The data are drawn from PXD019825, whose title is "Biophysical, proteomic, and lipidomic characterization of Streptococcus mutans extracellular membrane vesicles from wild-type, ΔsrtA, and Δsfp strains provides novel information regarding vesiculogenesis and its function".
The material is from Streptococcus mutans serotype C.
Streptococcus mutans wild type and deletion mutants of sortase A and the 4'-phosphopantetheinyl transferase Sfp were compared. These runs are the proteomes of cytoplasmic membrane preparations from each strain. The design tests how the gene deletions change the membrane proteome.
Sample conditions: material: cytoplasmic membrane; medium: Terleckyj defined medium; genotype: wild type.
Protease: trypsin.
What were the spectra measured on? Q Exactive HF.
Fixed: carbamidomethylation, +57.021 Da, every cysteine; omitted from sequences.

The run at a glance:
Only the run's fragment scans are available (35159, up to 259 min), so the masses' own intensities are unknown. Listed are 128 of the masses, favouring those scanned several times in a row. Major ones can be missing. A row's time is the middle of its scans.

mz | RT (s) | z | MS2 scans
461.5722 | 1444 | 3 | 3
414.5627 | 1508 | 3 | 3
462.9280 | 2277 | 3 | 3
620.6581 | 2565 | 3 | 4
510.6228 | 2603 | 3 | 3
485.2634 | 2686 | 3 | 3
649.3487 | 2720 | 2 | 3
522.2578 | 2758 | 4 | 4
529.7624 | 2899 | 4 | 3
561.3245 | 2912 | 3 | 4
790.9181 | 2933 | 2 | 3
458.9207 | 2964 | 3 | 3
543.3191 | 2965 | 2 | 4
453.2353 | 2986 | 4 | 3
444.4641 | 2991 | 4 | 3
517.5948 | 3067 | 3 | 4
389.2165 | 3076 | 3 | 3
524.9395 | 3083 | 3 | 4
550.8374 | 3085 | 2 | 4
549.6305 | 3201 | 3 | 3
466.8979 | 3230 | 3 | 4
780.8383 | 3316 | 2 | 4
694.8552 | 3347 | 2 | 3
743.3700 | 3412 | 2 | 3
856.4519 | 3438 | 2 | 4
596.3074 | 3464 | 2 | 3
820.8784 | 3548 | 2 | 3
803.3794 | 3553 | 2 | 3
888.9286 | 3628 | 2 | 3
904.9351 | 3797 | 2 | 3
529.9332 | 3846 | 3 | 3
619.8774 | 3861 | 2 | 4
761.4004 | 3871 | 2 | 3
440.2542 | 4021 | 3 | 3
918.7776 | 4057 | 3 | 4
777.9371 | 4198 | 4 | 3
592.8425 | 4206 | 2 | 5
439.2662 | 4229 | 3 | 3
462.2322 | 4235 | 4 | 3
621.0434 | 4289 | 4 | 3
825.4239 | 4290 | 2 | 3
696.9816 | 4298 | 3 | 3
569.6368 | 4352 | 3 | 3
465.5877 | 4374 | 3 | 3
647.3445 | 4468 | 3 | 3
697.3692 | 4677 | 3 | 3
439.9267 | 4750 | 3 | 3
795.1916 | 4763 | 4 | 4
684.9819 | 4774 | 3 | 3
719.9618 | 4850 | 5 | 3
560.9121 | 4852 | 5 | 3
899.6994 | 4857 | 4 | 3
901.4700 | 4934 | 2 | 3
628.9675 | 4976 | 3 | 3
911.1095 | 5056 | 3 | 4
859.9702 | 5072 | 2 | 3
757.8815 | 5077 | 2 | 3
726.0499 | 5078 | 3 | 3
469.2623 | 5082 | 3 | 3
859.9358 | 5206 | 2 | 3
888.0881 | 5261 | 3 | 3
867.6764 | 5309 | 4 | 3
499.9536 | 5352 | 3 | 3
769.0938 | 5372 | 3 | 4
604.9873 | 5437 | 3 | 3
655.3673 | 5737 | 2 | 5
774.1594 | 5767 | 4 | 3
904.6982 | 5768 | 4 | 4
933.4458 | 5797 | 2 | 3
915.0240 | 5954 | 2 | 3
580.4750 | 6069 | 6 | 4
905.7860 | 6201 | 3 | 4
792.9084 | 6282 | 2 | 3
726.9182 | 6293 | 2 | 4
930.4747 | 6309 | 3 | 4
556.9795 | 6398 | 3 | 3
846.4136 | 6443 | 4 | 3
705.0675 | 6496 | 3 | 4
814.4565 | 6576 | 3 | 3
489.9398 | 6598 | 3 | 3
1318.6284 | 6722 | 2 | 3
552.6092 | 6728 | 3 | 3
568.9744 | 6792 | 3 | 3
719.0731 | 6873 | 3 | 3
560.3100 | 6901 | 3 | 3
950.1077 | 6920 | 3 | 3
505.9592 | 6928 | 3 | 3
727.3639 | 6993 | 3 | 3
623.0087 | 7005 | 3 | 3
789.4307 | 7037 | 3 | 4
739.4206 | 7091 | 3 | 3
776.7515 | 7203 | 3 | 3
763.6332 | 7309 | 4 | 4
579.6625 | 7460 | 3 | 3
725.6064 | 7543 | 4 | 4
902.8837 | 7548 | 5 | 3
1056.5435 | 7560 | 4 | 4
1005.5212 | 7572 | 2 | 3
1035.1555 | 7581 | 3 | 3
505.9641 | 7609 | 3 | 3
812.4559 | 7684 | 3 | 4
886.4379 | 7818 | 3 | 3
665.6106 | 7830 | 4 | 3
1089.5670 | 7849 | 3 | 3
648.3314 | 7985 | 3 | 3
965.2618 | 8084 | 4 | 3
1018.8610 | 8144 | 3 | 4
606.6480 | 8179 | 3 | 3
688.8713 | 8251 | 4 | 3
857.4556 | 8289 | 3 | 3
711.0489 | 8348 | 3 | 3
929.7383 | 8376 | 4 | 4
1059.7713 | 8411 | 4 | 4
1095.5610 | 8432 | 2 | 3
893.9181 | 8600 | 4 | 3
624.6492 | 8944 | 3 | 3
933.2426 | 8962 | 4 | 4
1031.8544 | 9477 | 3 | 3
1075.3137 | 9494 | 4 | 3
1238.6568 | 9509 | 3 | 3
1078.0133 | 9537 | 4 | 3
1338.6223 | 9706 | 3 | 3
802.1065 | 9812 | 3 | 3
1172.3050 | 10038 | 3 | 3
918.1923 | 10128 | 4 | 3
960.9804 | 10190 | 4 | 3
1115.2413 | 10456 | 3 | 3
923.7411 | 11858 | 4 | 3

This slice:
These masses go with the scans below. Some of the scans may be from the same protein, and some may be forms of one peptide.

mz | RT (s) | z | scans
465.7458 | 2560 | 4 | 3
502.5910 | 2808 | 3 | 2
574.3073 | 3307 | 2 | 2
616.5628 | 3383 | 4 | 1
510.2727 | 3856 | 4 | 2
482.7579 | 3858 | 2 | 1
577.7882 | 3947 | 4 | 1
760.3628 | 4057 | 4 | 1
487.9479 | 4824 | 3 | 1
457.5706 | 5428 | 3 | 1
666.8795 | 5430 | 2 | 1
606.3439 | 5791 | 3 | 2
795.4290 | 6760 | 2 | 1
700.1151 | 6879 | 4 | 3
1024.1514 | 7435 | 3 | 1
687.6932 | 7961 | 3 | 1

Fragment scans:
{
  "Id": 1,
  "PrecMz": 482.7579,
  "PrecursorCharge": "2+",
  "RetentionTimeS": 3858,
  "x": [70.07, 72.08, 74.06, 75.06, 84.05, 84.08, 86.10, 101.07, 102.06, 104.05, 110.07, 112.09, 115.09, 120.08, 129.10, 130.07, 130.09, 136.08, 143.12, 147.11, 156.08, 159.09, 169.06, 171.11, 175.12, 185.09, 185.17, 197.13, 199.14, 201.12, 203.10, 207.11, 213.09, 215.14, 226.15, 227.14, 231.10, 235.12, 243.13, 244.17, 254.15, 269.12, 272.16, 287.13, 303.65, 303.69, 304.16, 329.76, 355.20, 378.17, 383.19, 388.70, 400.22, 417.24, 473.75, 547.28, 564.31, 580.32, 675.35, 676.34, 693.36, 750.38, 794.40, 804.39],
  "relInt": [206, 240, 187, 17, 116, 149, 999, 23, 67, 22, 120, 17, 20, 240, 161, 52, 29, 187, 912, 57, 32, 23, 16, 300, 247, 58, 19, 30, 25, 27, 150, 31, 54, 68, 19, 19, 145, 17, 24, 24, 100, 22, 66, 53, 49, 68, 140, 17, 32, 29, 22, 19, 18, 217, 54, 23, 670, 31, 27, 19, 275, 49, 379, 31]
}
Sequence: GLTEFLER
Confidence: 99%
Protein: Multiple sugar-binding transport ATP-binding protein MsmK (msmK, Q00752)
Assignments:
m/z 86.10: Imm-L/I
m/z 143.12: a2
m/z 564.31: y4
m/z 794.40: y6
m/z 171.11: b2
m/z 693.36: y5
m/z 175.12: y1
m/z 120.08: Imm-F
m/z 417.24: y3
m/z 74.06: Imm-T
m/z 203.10: int. TE-CO
m/z 231.10: int. TE
m/z 304.16: y2
m/z 84.05: Imm-E-H2O
m/z 254.15: b3-H2O
m/z 215.14: int. LT
m/z 102.06: Imm-E
m/z 272.16: b3
m/z 213.09: int. TE-H2O
m/z 473.75: parent-H2O^2+
m/z 287.13: y2-NH3
m/z 197.13: int. LT-H2O
m/z 378.17: int. TEF
m/z 675.35: y5-H2O
m/z 244.17: a3
m/z 243.13: int. LE
m/z 547.28: y4-NH3
m/z 383.19: b4-H2O
m/z 388.70: y6-H2O^2+
m/z 400.22: y3-NH3
m/z 112.09: Imm-R-NH3

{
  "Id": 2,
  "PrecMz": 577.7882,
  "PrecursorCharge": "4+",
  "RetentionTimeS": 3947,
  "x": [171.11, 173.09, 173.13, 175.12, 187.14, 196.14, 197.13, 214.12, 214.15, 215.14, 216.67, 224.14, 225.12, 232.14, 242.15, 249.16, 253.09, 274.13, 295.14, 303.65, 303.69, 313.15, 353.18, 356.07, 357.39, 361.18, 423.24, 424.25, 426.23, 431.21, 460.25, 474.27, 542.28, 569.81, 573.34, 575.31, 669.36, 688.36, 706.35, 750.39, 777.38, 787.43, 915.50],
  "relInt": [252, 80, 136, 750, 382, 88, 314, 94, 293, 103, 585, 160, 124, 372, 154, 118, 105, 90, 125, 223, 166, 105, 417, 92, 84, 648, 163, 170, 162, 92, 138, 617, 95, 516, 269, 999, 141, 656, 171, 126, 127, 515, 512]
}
Sequence: IGATTIYVTHDQTEAMTLADR selected as M+1
Confidence: 90%
Protein: Multiple sugar-binding transport ATP-binding protein MsmK (msmK, Q00752)
Assignments:
m/z 575.31: y5
m/z 175.12: y1
m/z 361.18: y3
m/z 474.27: y4
m/z 214.15: a3
m/z 171.11: b2
m/z 706.35: y6
m/z 426.23: b5-H2O
m/z 224.14: b3-H2O
m/z 242.15: b3
m/z 777.38: y7

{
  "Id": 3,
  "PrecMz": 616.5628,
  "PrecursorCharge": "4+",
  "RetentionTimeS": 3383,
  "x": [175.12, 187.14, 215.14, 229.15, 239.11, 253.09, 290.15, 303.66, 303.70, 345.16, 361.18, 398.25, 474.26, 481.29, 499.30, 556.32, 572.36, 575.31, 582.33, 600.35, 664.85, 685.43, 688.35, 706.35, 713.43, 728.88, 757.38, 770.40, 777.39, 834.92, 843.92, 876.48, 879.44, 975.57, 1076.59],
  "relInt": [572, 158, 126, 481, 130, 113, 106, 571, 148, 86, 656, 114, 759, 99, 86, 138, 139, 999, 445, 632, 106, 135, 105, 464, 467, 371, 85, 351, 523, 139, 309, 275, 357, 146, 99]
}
Sequence: RIGATTIYVTHDQTEAMTLADR
Confidence: 99%
Protein: Multiple sugar-binding transport ATP-binding protein MsmK (msmK, Q00752)
Assignments:
m/z 575.31: y5
m/z 474.26: y4
m/z 361.18: y3
m/z 600.35: b6
m/z 175.12: y1
m/z 777.39: y7
m/z 713.43: b7
m/z 706.35: y6
m/z 582.33: b6-H2O
m/z 728.88: b13^2+
m/z 879.44: b16^2+
m/z 770.40: b14-H2O^2+
m/z 843.92: b15^2+
m/z 876.48: b8
m/z 187.14: int. TI-CO
m/z 975.57: b9
m/z 834.92: b15-H2O^2+
m/z 685.43: a7
m/z 239.11: int. TH
m/z 215.14: int. TI
m/z 398.25: b4
m/z 253.09: int. HD
m/z 664.85: b12^2+
m/z 290.15: y2
m/z 688.35: y6-H2O
m/z 481.29: b5-H2O
m/z 1076.59: b10
m/z 499.30: b5

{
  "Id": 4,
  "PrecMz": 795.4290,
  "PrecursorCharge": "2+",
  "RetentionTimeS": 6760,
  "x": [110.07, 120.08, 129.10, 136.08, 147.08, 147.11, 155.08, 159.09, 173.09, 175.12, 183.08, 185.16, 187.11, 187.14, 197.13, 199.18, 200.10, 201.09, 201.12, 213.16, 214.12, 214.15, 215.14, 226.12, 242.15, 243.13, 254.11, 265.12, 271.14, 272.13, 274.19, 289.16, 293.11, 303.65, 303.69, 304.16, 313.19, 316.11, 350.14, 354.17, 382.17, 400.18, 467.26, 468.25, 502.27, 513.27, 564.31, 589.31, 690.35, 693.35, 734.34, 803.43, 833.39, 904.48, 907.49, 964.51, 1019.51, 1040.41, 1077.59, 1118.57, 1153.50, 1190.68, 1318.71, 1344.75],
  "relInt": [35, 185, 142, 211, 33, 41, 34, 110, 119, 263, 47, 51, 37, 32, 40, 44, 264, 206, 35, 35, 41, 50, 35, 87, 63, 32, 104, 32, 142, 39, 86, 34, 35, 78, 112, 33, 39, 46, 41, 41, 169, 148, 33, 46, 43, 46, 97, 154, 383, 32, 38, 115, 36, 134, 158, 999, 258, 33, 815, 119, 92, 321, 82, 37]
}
Relative to scan 1, the neutral mass is about 625.34 Da heavier. Recurring here: scan 1's y1, y2, y4 and y5.
Sequence: EAAQILGLTEFLER
Confidence: 99%
Protein: Multiple sugar-binding transport ATP-binding protein MsmK (msmK, Q00752)
Assignments:
m/z 964.51: y8
m/z 1077.59: y9
m/z 1190.68: y10
m/z 200.10: int. AQ
m/z 175.12: y1
m/z 201.09: b2
m/z 120.08: Imm-F
m/z 382.17: b4-H2O
m/z 907.49: y7
m/z 400.18: b4
m/z 271.14: int. AAQ
m/z 173.09: a2
m/z 254.11: b3-H2O
m/z 564.31: y4
m/z 242.15: int. QI
m/z 214.15: int. QI-CO
m/z 183.08: b2-H2O
m/z 513.27: b5
m/z 197.13: int. LT-H2O
m/z 313.19: int. AQI
m/z 215.14: int. LT
m/z 304.16: y2
m/z 187.14: int. LT-CO
m/z 693.35: y5
m/z 243.13: int. LE
Probable co-eluting peptide: YEGFGPNGSMIIVDTLTSNVNR (3+, m/z 795.39): b2 293.11, b3 350.14, y4 502.27, y5 589.31, y6 690.35, y9 1019.51, b10 1040.41, b11 1153.50, y12 1344.75

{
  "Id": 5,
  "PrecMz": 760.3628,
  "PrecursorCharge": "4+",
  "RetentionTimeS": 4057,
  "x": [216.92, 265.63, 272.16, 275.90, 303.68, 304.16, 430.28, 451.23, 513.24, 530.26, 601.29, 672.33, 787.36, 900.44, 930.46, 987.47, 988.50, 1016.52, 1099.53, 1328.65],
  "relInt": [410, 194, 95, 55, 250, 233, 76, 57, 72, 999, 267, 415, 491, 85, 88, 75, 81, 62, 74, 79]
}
Sequence: DIAMVFQNYALYPHMSVYDNMAFGLK
Confidence: 60%
Could also be: something unlisted, 40%
Protein: Multiple sugar-binding transport ATP-binding protein MsmK (msmK, Q00752), if the peptide is right
Assignments:
m/z 530.26: b5
m/z 272.16: a3

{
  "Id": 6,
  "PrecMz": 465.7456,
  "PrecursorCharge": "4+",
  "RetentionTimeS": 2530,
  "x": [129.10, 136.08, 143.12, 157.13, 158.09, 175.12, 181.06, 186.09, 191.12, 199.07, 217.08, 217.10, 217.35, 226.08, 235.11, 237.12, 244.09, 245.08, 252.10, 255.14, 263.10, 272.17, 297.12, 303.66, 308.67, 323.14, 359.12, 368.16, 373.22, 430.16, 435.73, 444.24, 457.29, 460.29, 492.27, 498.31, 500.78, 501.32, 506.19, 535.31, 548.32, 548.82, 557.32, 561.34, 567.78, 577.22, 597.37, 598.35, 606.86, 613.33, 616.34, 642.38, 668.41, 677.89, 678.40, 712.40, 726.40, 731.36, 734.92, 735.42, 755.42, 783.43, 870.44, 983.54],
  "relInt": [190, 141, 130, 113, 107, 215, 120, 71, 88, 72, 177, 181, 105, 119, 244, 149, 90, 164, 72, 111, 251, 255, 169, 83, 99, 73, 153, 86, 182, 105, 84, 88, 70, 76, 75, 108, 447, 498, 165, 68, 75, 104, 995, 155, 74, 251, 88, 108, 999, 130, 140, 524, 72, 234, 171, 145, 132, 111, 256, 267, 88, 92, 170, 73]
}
Sequence: FDENAAVIIRDDKTPR
Confidence: 99%
Protein: Large ribosomal subunit protein uL14 (rplN, Q8DS23)
Assignments:
m/z 606.86: y10^2+
m/z 557.32: y9^2+
m/z 642.38: y11^2+
m/z 501.32: y4
m/z 500.78: y8^2+
m/z 735.42: y13^2+ iso1
m/z 734.92: y13^2+
m/z 272.17: y2
m/z 263.10: b2
m/z 577.22: b5
m/z 235.11: a2
m/z 677.89: y12^2+
m/z 175.12: y1
m/z 373.22: y3
m/z 217.08: int. DE-CO
m/z 870.44: y7-NH3
m/z 506.19: b4
m/z 245.08: int. DE
m/z 359.12: int. DEN
m/z 616.34: y5
m/z 726.40: y13-NH3^2+
m/z 226.08: int. EN-H2O
m/z 731.36: y6
m/z 255.14: y2-NH3
m/z 498.31: int. IIRD
m/z 598.35: y10-NH3^2+
m/z 158.09: y1-NH3
m/z 430.16: int. DENA
m/z 308.67: y5^2+
m/z 244.09: int. EN
m/z 444.24: y7^2+
m/z 435.73: y7-NH3^2+
m/z 492.27: y8-NH3^2+
m/z 548.32: y9-H2O^2+
m/z 983.54: y8-NH3
m/z 186.09: int. NA

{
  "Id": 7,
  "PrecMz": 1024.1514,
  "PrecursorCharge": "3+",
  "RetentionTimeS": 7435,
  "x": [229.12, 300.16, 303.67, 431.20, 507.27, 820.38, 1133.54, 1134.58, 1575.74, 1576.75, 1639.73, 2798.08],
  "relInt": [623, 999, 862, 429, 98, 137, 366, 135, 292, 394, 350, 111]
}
Sequence: DIAMVFQNYALYPHM(ox)SVYDNM(ox)AFGLK
Confidence: 60%
Could also be: something unlisted, 40%
Protein: Multiple sugar-binding transport ATP-binding protein MsmK (msmK, Q00752), if the peptide is right
Assignments:
m/z 300.16: b3
m/z 229.12: b2
m/z 431.20: b4
m/z 1133.54: y19^2+

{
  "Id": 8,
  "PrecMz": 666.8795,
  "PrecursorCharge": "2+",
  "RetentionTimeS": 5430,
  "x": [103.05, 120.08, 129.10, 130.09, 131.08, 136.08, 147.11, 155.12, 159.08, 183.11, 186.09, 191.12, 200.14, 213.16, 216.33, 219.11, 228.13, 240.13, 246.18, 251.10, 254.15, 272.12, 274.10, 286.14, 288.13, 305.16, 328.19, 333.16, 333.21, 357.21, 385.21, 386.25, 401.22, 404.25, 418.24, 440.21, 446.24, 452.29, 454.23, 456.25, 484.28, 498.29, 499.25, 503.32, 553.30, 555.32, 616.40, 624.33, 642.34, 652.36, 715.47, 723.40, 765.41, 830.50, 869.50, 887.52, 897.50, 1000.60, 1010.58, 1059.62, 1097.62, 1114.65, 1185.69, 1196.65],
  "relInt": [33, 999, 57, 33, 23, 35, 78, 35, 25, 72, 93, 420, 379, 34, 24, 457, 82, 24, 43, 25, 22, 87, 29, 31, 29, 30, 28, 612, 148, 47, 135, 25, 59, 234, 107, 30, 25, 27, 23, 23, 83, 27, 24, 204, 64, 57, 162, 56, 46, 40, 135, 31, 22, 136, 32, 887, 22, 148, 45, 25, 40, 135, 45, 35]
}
Sequence: FANIGDVIVASVK
Confidence: 99%
Protein: Large ribosomal subunit protein uL14 (rplN, Q8DS23)
Assignments:
m/z 120.08: Imm-F
m/z 887.52: y9
m/z 333.16: b3
m/z 219.11: b2
m/z 191.12: a2
m/z 200.14: int. NI-CO
m/z 404.25: y4
m/z 503.32: y5
m/z 616.40: y6
m/z 1000.60: y10
m/z 333.21: y3
m/z 830.50: y8
m/z 1114.65: y11
m/z 715.47: y7
m/z 385.21: int. IGDV
m/z 418.24: a4
m/z 186.09: int. AN
m/z 272.12: int. GDV
m/z 228.13: int. NI
m/z 147.11: y1
m/z 129.10: y1-H2O
m/z 357.21: int. VASV
m/z 1185.69: y12
m/z 246.18: y2
m/z 1097.62: y11-NH3
m/z 213.16: int. VI
m/z 130.09: y1-NH3
m/z 869.50: y9-H2O
m/z 286.14: int. IGD
m/z 305.16: a3
m/z 328.19: int. DVI
m/z 159.08: int. AS
m/z 446.24: b4
m/z 131.08: int. AS-CO

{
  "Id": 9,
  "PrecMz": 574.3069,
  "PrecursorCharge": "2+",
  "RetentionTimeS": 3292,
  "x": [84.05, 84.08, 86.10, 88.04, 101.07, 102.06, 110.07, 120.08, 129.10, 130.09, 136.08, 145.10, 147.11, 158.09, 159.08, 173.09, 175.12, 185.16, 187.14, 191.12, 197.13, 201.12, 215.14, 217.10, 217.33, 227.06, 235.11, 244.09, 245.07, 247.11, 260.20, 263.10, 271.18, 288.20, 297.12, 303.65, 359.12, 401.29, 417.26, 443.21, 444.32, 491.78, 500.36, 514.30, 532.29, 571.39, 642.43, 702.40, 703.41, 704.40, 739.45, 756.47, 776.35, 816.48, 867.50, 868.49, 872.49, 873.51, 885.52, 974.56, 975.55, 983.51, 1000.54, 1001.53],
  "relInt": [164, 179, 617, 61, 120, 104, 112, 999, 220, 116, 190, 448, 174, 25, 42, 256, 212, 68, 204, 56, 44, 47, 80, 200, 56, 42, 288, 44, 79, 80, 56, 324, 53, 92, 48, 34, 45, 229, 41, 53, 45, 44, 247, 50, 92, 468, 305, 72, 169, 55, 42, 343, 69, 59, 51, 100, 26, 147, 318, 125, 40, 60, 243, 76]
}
Sequence: FDENAAVIIR
Confidence: 99%
Protein: Large ribosomal subunit protein uL14 (rplN, Q8DS23)
Assignments:
m/z 120.08: Imm-F
m/z 86.10: Imm-L/I
m/z 571.39: y5
m/z 756.47: y7
m/z 263.10: b2
m/z 885.52: y8
m/z 642.43: y6
m/z 235.11: a2
m/z 500.36: y4
m/z 1000.54: y9
m/z 401.29: y3
m/z 175.12: y1
m/z 84.05: Imm-E-H2O
m/z 102.06: Imm-E
m/z 868.49: y8-NH3
m/z 288.20: y2
m/z 245.07: int. DE
m/z 88.04: Imm-D
m/z 983.51: y9-NH3
m/z 271.18: y2-NH3
m/z 867.50: y8-H2O
m/z 359.12: int. DEN
m/z 244.09: int. EN
m/z 739.45: y7-NH3
m/z 227.06: int. DE-H2O
m/z 158.09: y1-NH3

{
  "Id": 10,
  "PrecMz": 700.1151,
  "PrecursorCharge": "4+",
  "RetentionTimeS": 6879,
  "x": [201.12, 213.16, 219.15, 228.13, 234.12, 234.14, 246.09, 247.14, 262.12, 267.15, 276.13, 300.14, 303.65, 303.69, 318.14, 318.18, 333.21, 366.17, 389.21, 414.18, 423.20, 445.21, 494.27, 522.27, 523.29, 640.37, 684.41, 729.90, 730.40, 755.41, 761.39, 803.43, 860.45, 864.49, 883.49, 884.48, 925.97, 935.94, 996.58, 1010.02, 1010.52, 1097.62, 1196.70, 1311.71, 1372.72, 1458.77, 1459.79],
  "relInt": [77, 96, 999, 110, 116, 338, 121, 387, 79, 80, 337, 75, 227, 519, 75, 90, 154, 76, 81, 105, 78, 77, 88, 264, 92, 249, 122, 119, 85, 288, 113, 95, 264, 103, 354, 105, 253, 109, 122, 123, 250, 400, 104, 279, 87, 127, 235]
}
Sequence: FVAGFIGSPAMNFFDVTIKDGHLVSK
Confidence: 99%
Protein: Multiple sugar-binding transport ATP-binding protein MsmK (msmK, Q00752)
Assignments:
m/z 219.15: a2
m/z 1097.62: y10
m/z 247.14: b2
m/z 883.49: y8
m/z 234.14: y2
m/z 276.13: int. AGF
m/z 755.41: y7
m/z 1311.71: y12
m/z 522.27: b5
m/z 860.45: y15^2+
m/z 925.97: y16^2+
m/z 1010.52: y18^2+ iso1
m/z 640.37: y6
m/z 333.21: y3
m/z 1458.77: y13
m/z 1010.02: y18^2+
m/z 996.58: y9
m/z 246.09: int. MN
m/z 729.90: y13^2+
m/z 234.12: int. NF-CO
m/z 761.39: b8-H2O
m/z 228.13: int. VAG
m/z 414.18: int. PAMN
m/z 1196.70: y11
m/z 213.16: int. LV
m/z 803.43: y14^2+
m/z 318.18: b3
m/z 389.21: int. AGFI
m/z 262.12: int. NF
m/z 423.20: int. DGHL
m/z 201.12: int. VT
m/z 300.14: int. PAM

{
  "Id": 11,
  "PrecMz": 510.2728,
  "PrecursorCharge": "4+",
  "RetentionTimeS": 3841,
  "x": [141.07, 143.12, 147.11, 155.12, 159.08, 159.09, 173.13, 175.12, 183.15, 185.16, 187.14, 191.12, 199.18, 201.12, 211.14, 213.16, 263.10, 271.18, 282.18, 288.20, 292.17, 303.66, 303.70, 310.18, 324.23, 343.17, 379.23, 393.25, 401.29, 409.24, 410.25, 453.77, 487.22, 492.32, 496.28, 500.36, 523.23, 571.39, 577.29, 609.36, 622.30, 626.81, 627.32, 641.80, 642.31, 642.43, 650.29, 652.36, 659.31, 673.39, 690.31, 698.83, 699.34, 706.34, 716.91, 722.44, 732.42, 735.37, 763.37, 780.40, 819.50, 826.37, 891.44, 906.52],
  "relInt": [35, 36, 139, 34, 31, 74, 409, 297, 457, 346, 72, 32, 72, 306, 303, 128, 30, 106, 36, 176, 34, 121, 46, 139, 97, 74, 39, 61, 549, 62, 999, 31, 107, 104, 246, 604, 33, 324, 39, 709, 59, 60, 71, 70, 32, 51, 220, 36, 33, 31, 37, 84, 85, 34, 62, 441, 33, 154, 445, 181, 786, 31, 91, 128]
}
Compared with scan 9, the neutral mass is about 890.46 Da heavier. The peaks in common include scan 9's y1, y2, y3, y4, y5 and y6.
Sequence: RADGSYIKFDENAAVIIR
Confidence: 99%
Protein: Large ribosomal subunit protein uL14 (rplN, Q8DS23)
Assignments:
m/z 500.36: y4
m/z 401.29: y3
m/z 763.37: b7
m/z 571.39: y5
m/z 175.12: y1
m/z 650.29: b6
m/z 288.20: y2
m/z 735.37: a7
m/z 487.22: b5
m/z 271.18: y2-NH3
m/z 698.83: b12^2+
m/z 343.17: b3
m/z 641.80: b11^2+
m/z 642.43: y6
m/z 577.29: b10^2+
m/z 690.31: b12-NH3^2+

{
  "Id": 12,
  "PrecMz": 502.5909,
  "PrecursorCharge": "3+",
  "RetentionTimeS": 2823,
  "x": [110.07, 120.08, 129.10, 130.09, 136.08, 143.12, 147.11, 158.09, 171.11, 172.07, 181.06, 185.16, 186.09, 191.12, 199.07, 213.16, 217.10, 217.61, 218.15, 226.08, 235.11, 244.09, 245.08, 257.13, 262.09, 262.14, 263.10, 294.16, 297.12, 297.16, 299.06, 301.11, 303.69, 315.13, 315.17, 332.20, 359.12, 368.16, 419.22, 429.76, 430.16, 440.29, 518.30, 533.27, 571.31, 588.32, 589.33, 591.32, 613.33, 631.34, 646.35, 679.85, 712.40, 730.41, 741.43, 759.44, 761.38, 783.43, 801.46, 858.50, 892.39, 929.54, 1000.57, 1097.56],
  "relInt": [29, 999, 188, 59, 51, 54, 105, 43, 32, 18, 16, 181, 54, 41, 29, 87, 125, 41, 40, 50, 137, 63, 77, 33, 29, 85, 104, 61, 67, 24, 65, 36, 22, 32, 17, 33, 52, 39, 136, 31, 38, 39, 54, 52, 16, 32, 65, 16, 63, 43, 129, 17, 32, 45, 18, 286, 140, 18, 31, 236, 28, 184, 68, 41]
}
Compared with scan 6, the neutral mass is about 354.20 Da lighter. Shared peaks include scan 6's b2. Shifted by that mass, divided by the ion's charge: scan 6's y4 to 147.11 (y1 here), y5 to 262.14 (y2 here), y10^2+ to 429.76 (y7^2+ here).
Sequence: FDENAAVIIRDDK
Confidence: 99%
Protein: Large ribosomal subunit protein uL14 (rplN, Q8DS23)
Assignments:
m/z 120.08: Imm-F
m/z 759.44: y6
m/z 858.50: y7
m/z 129.10: y1-H2O
m/z 929.54: y8
m/z 235.11: a2
m/z 646.35: y5
m/z 147.11: y1
m/z 263.10: b2
m/z 262.14: y2
m/z 245.08: int. DE
m/z 1000.57: y9
m/z 297.12: int. ENA-H2O
m/z 613.33: y11-H2O^2+
m/z 244.09: int. EN
m/z 130.09: y1-NH3
m/z 143.12: int. AV-CO
m/z 186.09: int. NA
m/z 533.27: y4
m/z 359.12: int. DEN
m/z 226.08: int. EN-H2O
m/z 158.09: int. NA-CO
m/z 430.16: int. DENA
m/z 257.13: int. NAA
m/z 171.11: int. AV
m/z 315.13: int. ENA
m/z 429.76: y7^2+
m/z 741.43: y6-H2O
m/z 315.17: y5-NH3^2+
m/z 679.85: y12^2+
Probable co-eluting peptide: IVLNM(ox)GVGDAVSNAK (3+, m/z 501.93): b2 213.16, y2 218.15, y3 332.20, y4 419.22, b4 440.29, y5 518.30, y6 589.33, y8 761.38

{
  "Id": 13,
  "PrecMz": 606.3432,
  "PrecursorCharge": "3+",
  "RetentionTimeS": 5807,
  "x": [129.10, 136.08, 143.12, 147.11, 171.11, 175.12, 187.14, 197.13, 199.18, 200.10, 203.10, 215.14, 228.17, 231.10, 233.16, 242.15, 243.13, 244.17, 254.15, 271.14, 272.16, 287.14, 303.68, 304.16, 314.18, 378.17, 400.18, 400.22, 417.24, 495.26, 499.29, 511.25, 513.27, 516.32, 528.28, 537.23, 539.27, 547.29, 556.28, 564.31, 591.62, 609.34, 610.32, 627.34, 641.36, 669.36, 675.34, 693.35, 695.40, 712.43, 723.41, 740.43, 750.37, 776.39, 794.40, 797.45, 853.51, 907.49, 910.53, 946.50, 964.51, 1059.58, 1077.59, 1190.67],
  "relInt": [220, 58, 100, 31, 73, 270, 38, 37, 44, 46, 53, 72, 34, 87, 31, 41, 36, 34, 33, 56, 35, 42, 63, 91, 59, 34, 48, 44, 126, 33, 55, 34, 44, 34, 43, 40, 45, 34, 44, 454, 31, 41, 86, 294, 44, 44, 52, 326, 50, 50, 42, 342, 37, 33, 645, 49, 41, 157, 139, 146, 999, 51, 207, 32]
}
Compared with scan 4, the neutral mass is about 227.16 Da heavier. Recurring here: that scan's y1, y2, y4, y5, y7, y8, y9 and y10. Moved by the same mass: scan 4's b4 to 627.34 (b6 here), b5 to 740.43 (b7 here).
Sequence: VKEAAQILGLTEFLER
Confidence: 95%
Protein: Multiple sugar-binding transport ATP-binding protein MsmK (msmK, Q00752)
Assignments:
m/z 964.51: y8
m/z 794.40: y6
m/z 564.31: y4
m/z 740.43: b7
m/z 693.35: y5
m/z 627.34: b6
m/z 175.12: y1
m/z 1077.59: y9
m/z 907.49: y7
m/z 946.50: y8-H2O
m/z 910.53: b9
m/z 417.24: y3
m/z 143.12: int. LG-CO
m/z 304.16: y2
m/z 231.10: int. TE
m/z 610.32: b6-NH3
m/z 171.11: int. LG
m/z 215.14: int. LT
m/z 314.18: b6^2+
m/z 271.14: int. AAQ
m/z 499.29: b5
m/z 203.10: int. TE-CO
m/z 675.34: y5-H2O
m/z 1059.58: y9-H2O
m/z 712.43: a7
m/z 400.18: int. EAAQ
m/z 200.10: int. AQ
m/z 400.22: y3-NH3
m/z 287.14: y2-NH3
m/z 723.41: b7-NH3
m/z 242.15: int. QI
m/z 609.34: b6-H2O
m/z 853.51: b8
m/z 187.14: int. LT-CO
m/z 197.13: int. LT-H2O
m/z 243.13: int. LE
m/z 272.16: int. GLT
m/z 228.17: b2
m/z 547.29: y4-NH3
m/z 378.17: int. TEF
m/z 254.15: int. GLT-H2O
m/z 776.39: y6-H2O
m/z 1190.67: y10

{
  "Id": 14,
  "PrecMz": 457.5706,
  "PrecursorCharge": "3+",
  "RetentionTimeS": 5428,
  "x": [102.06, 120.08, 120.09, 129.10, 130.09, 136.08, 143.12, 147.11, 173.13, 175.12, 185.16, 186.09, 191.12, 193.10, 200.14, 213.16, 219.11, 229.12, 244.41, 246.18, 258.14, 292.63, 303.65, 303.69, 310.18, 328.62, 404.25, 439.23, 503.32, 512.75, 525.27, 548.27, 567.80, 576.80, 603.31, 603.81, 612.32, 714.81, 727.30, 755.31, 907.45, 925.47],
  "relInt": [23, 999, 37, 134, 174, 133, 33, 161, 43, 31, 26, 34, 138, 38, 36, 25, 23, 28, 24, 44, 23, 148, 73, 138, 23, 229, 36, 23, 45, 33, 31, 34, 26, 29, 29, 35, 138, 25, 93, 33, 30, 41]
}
Against scan 8, this peptide measures about 37.95 Da heavier. Recurring here: that scan's b2, y1, y2, y4 and y5. Moved by the same mass: that scan's y9 to 925.47.
Sequence: FANIGDVIVASVK with a calcium ion in place of two protons (+37.947 Da); the site is not settled
Confidence: 90%
Protein: Large ribosomal subunit protein uL14 (rplN, Q8DS23)
Assignments:
m/z 120.08: Imm-F
m/z 130.09: y1-NH3
m/z 147.11: y1
m/z 612.32: y12^2+
m/z 191.12: a2
m/z 129.10: y1-H2O
m/z 727.30: a7
m/z 503.32: y5
m/z 246.18: y2
m/z 925.47: y9
m/z 404.25: y4
m/z 603.81: y12-NH3^2+
m/z 186.09: int. AN
m/z 755.31: b7
m/z 907.45: y9-H2O
m/z 576.80: y11^2+
m/z 603.31: y12-H2O^2+
m/z 185.16: int. VI-CO
m/z 567.80: y11-H2O^2+
m/z 213.16: int. VI
m/z 219.11: b2
m/z 258.14: int. VAS

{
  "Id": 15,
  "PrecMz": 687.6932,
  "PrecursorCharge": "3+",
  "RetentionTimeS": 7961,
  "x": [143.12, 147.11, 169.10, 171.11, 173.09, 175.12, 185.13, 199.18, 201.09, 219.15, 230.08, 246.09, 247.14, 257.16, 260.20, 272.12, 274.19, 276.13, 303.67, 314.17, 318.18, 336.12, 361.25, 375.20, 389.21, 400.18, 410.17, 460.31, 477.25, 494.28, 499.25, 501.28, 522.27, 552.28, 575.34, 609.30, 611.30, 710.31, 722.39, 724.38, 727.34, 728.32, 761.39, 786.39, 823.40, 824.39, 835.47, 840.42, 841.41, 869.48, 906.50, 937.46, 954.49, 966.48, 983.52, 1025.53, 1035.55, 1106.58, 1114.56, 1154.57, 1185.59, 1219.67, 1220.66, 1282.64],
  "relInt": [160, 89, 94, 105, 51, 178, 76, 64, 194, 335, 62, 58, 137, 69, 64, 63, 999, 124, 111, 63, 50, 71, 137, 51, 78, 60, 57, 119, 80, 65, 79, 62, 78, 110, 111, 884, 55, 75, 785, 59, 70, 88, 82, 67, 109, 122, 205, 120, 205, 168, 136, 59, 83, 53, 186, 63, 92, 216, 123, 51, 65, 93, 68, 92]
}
Against scan 10, the neutral mass is about 736.37 Da lighter. Recurring here: that scan's b2, b3 and b5. Shifted by that mass: that scan's y8 to 147.11 (y1 here), y10 to 361.25 (y3 here), y11 to 460.31 (y4 here), y12 to 575.34 (y5 here).
Sequence: FVAGFIGSPAMNFFDVTIK
Confidence: 90%
Protein: Multiple sugar-binding transport ATP-binding protein MsmK (msmK, Q00752)
Assignments:
m/z 219.15: a2
m/z 983.52: y8
m/z 869.48: y7
m/z 361.25: y3
m/z 247.14: b2
m/z 276.13: int. AGF
m/z 1114.56: y9
m/z 460.31: y4
m/z 575.34: y5
m/z 1282.64: y11
m/z 147.11: y1
m/z 761.39: b8-H2O
m/z 522.27: b5
m/z 494.28: a5
m/z 1185.59: y10
m/z 260.20: y2
m/z 410.17: int. FFD
m/z 375.20: b4
m/z 318.18: b3

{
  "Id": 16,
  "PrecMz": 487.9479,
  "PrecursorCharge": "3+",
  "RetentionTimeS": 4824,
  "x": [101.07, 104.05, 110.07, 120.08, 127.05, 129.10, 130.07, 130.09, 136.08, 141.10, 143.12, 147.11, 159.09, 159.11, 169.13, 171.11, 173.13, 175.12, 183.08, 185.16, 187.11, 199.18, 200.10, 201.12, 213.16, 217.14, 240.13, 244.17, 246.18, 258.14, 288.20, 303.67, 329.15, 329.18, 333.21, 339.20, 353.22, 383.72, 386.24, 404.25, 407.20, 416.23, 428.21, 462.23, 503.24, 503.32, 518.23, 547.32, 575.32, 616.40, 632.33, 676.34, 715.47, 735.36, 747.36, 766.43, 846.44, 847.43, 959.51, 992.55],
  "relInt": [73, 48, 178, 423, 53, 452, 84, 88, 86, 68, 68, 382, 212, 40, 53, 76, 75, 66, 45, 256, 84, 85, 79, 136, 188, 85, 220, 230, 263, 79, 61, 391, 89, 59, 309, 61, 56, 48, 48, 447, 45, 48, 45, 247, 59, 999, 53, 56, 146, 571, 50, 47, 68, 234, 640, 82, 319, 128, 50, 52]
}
Relative to scan 8, the neutral mass is about 129.08 Da heavier. Recurring here: scan 8's y1, y2, y3, y4, y5, y6 and y7. Moved by the same mass: scan 8's b3 to 462.23 (b4 here), b4 to 575.32 (b5 here).
Sequence: KFAN(deam)IGDVIVASVK
Confidence: 95%
Protein: Large ribosomal subunit protein uL14 (rplN, Q8DS23)
Assignments:
m/z 503.32: y5
m/z 747.36: b7
m/z 616.40: y6
m/z 129.10: y1-H2O
m/z 404.25: y4
m/z 120.08: Imm-F
m/z 147.11: y1
m/z 846.44: b8
m/z 333.21: y3
m/z 246.18: y2
m/z 185.16: int. VI-CO
m/z 462.23: b4
m/z 240.13: int. VAS-H2O
m/z 213.16: int. VI
m/z 575.32: b5
m/z 130.09: y1-NH3
m/z 187.11: int. SV
m/z 258.14: int. VAS
m/z 171.11: int. IG
m/z 143.12: int. IG-CO
m/z 715.47: y7
m/z 547.32: a5
m/z 632.33: b6
m/z 959.51: b9
m/z 386.24: y4-H2O
m/z 159.11: int. SV-CO

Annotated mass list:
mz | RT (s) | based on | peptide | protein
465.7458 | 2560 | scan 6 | FDENAAVIIRDDKTPR | rplN
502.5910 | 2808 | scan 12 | FDENAAVIIRDDK | rplN
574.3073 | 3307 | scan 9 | FDENAAVIIR | rplN
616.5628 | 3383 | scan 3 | RIGATTIYVTHDQTEAMTLADR | msmK
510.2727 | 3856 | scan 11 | RADGSYIKFDENAAVIIR | rplN
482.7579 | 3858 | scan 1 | GLTEFLER | msmK
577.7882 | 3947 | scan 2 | IGATTIYVTHDQTEAMTLADR selected as M+1 | msmK
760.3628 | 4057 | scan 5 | DIAMVFQNYALYPHMSVYDNMAFGLK (uncertain) | msmK, if the peptide is right
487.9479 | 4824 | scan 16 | KFAN(deam)IGDVIVASVK | rplN
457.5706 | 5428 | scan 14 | FANIGDVIVASVK and a calcium ion in place of two protons (+37.947 Da), position not fixed by the fragments | rplN
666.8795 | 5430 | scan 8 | FANIGDVIVASVK | rplN
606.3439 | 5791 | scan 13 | VKEAAQILGLTEFLER | msmK
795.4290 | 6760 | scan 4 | EAAQILGLTEFLER | msmK
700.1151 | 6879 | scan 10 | FVAGFIGSPAMNFFDVTIKDGHLVSK | msmK
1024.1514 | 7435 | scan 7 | DIAMVFQNYALYPHM(ox)SVYDNM(ox)AFGLK (uncertain) | msmK, if the peptide is right
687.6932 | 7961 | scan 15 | FVAGFIGSPAMNFFDVTIK | msmK

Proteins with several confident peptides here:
- Scans 1, 2, 3, 4, 10, 13 and 15: 7 peptides of Multiple sugar-binding transport ATP-binding protein MsmK (msmK, Q00752). These scans cover residues 116-131, 184-205 and 241-266 of its 377 residues. Scans 5 and 7 may belong here too.
- Scans 6, 8, 9, 11, 12, 14 and 16: 6 peptides of Large ribosomal subunit protein uL14 (rplN, Q8DS23). These scans cover residues 31-44 and 71-94 of its 122 residues.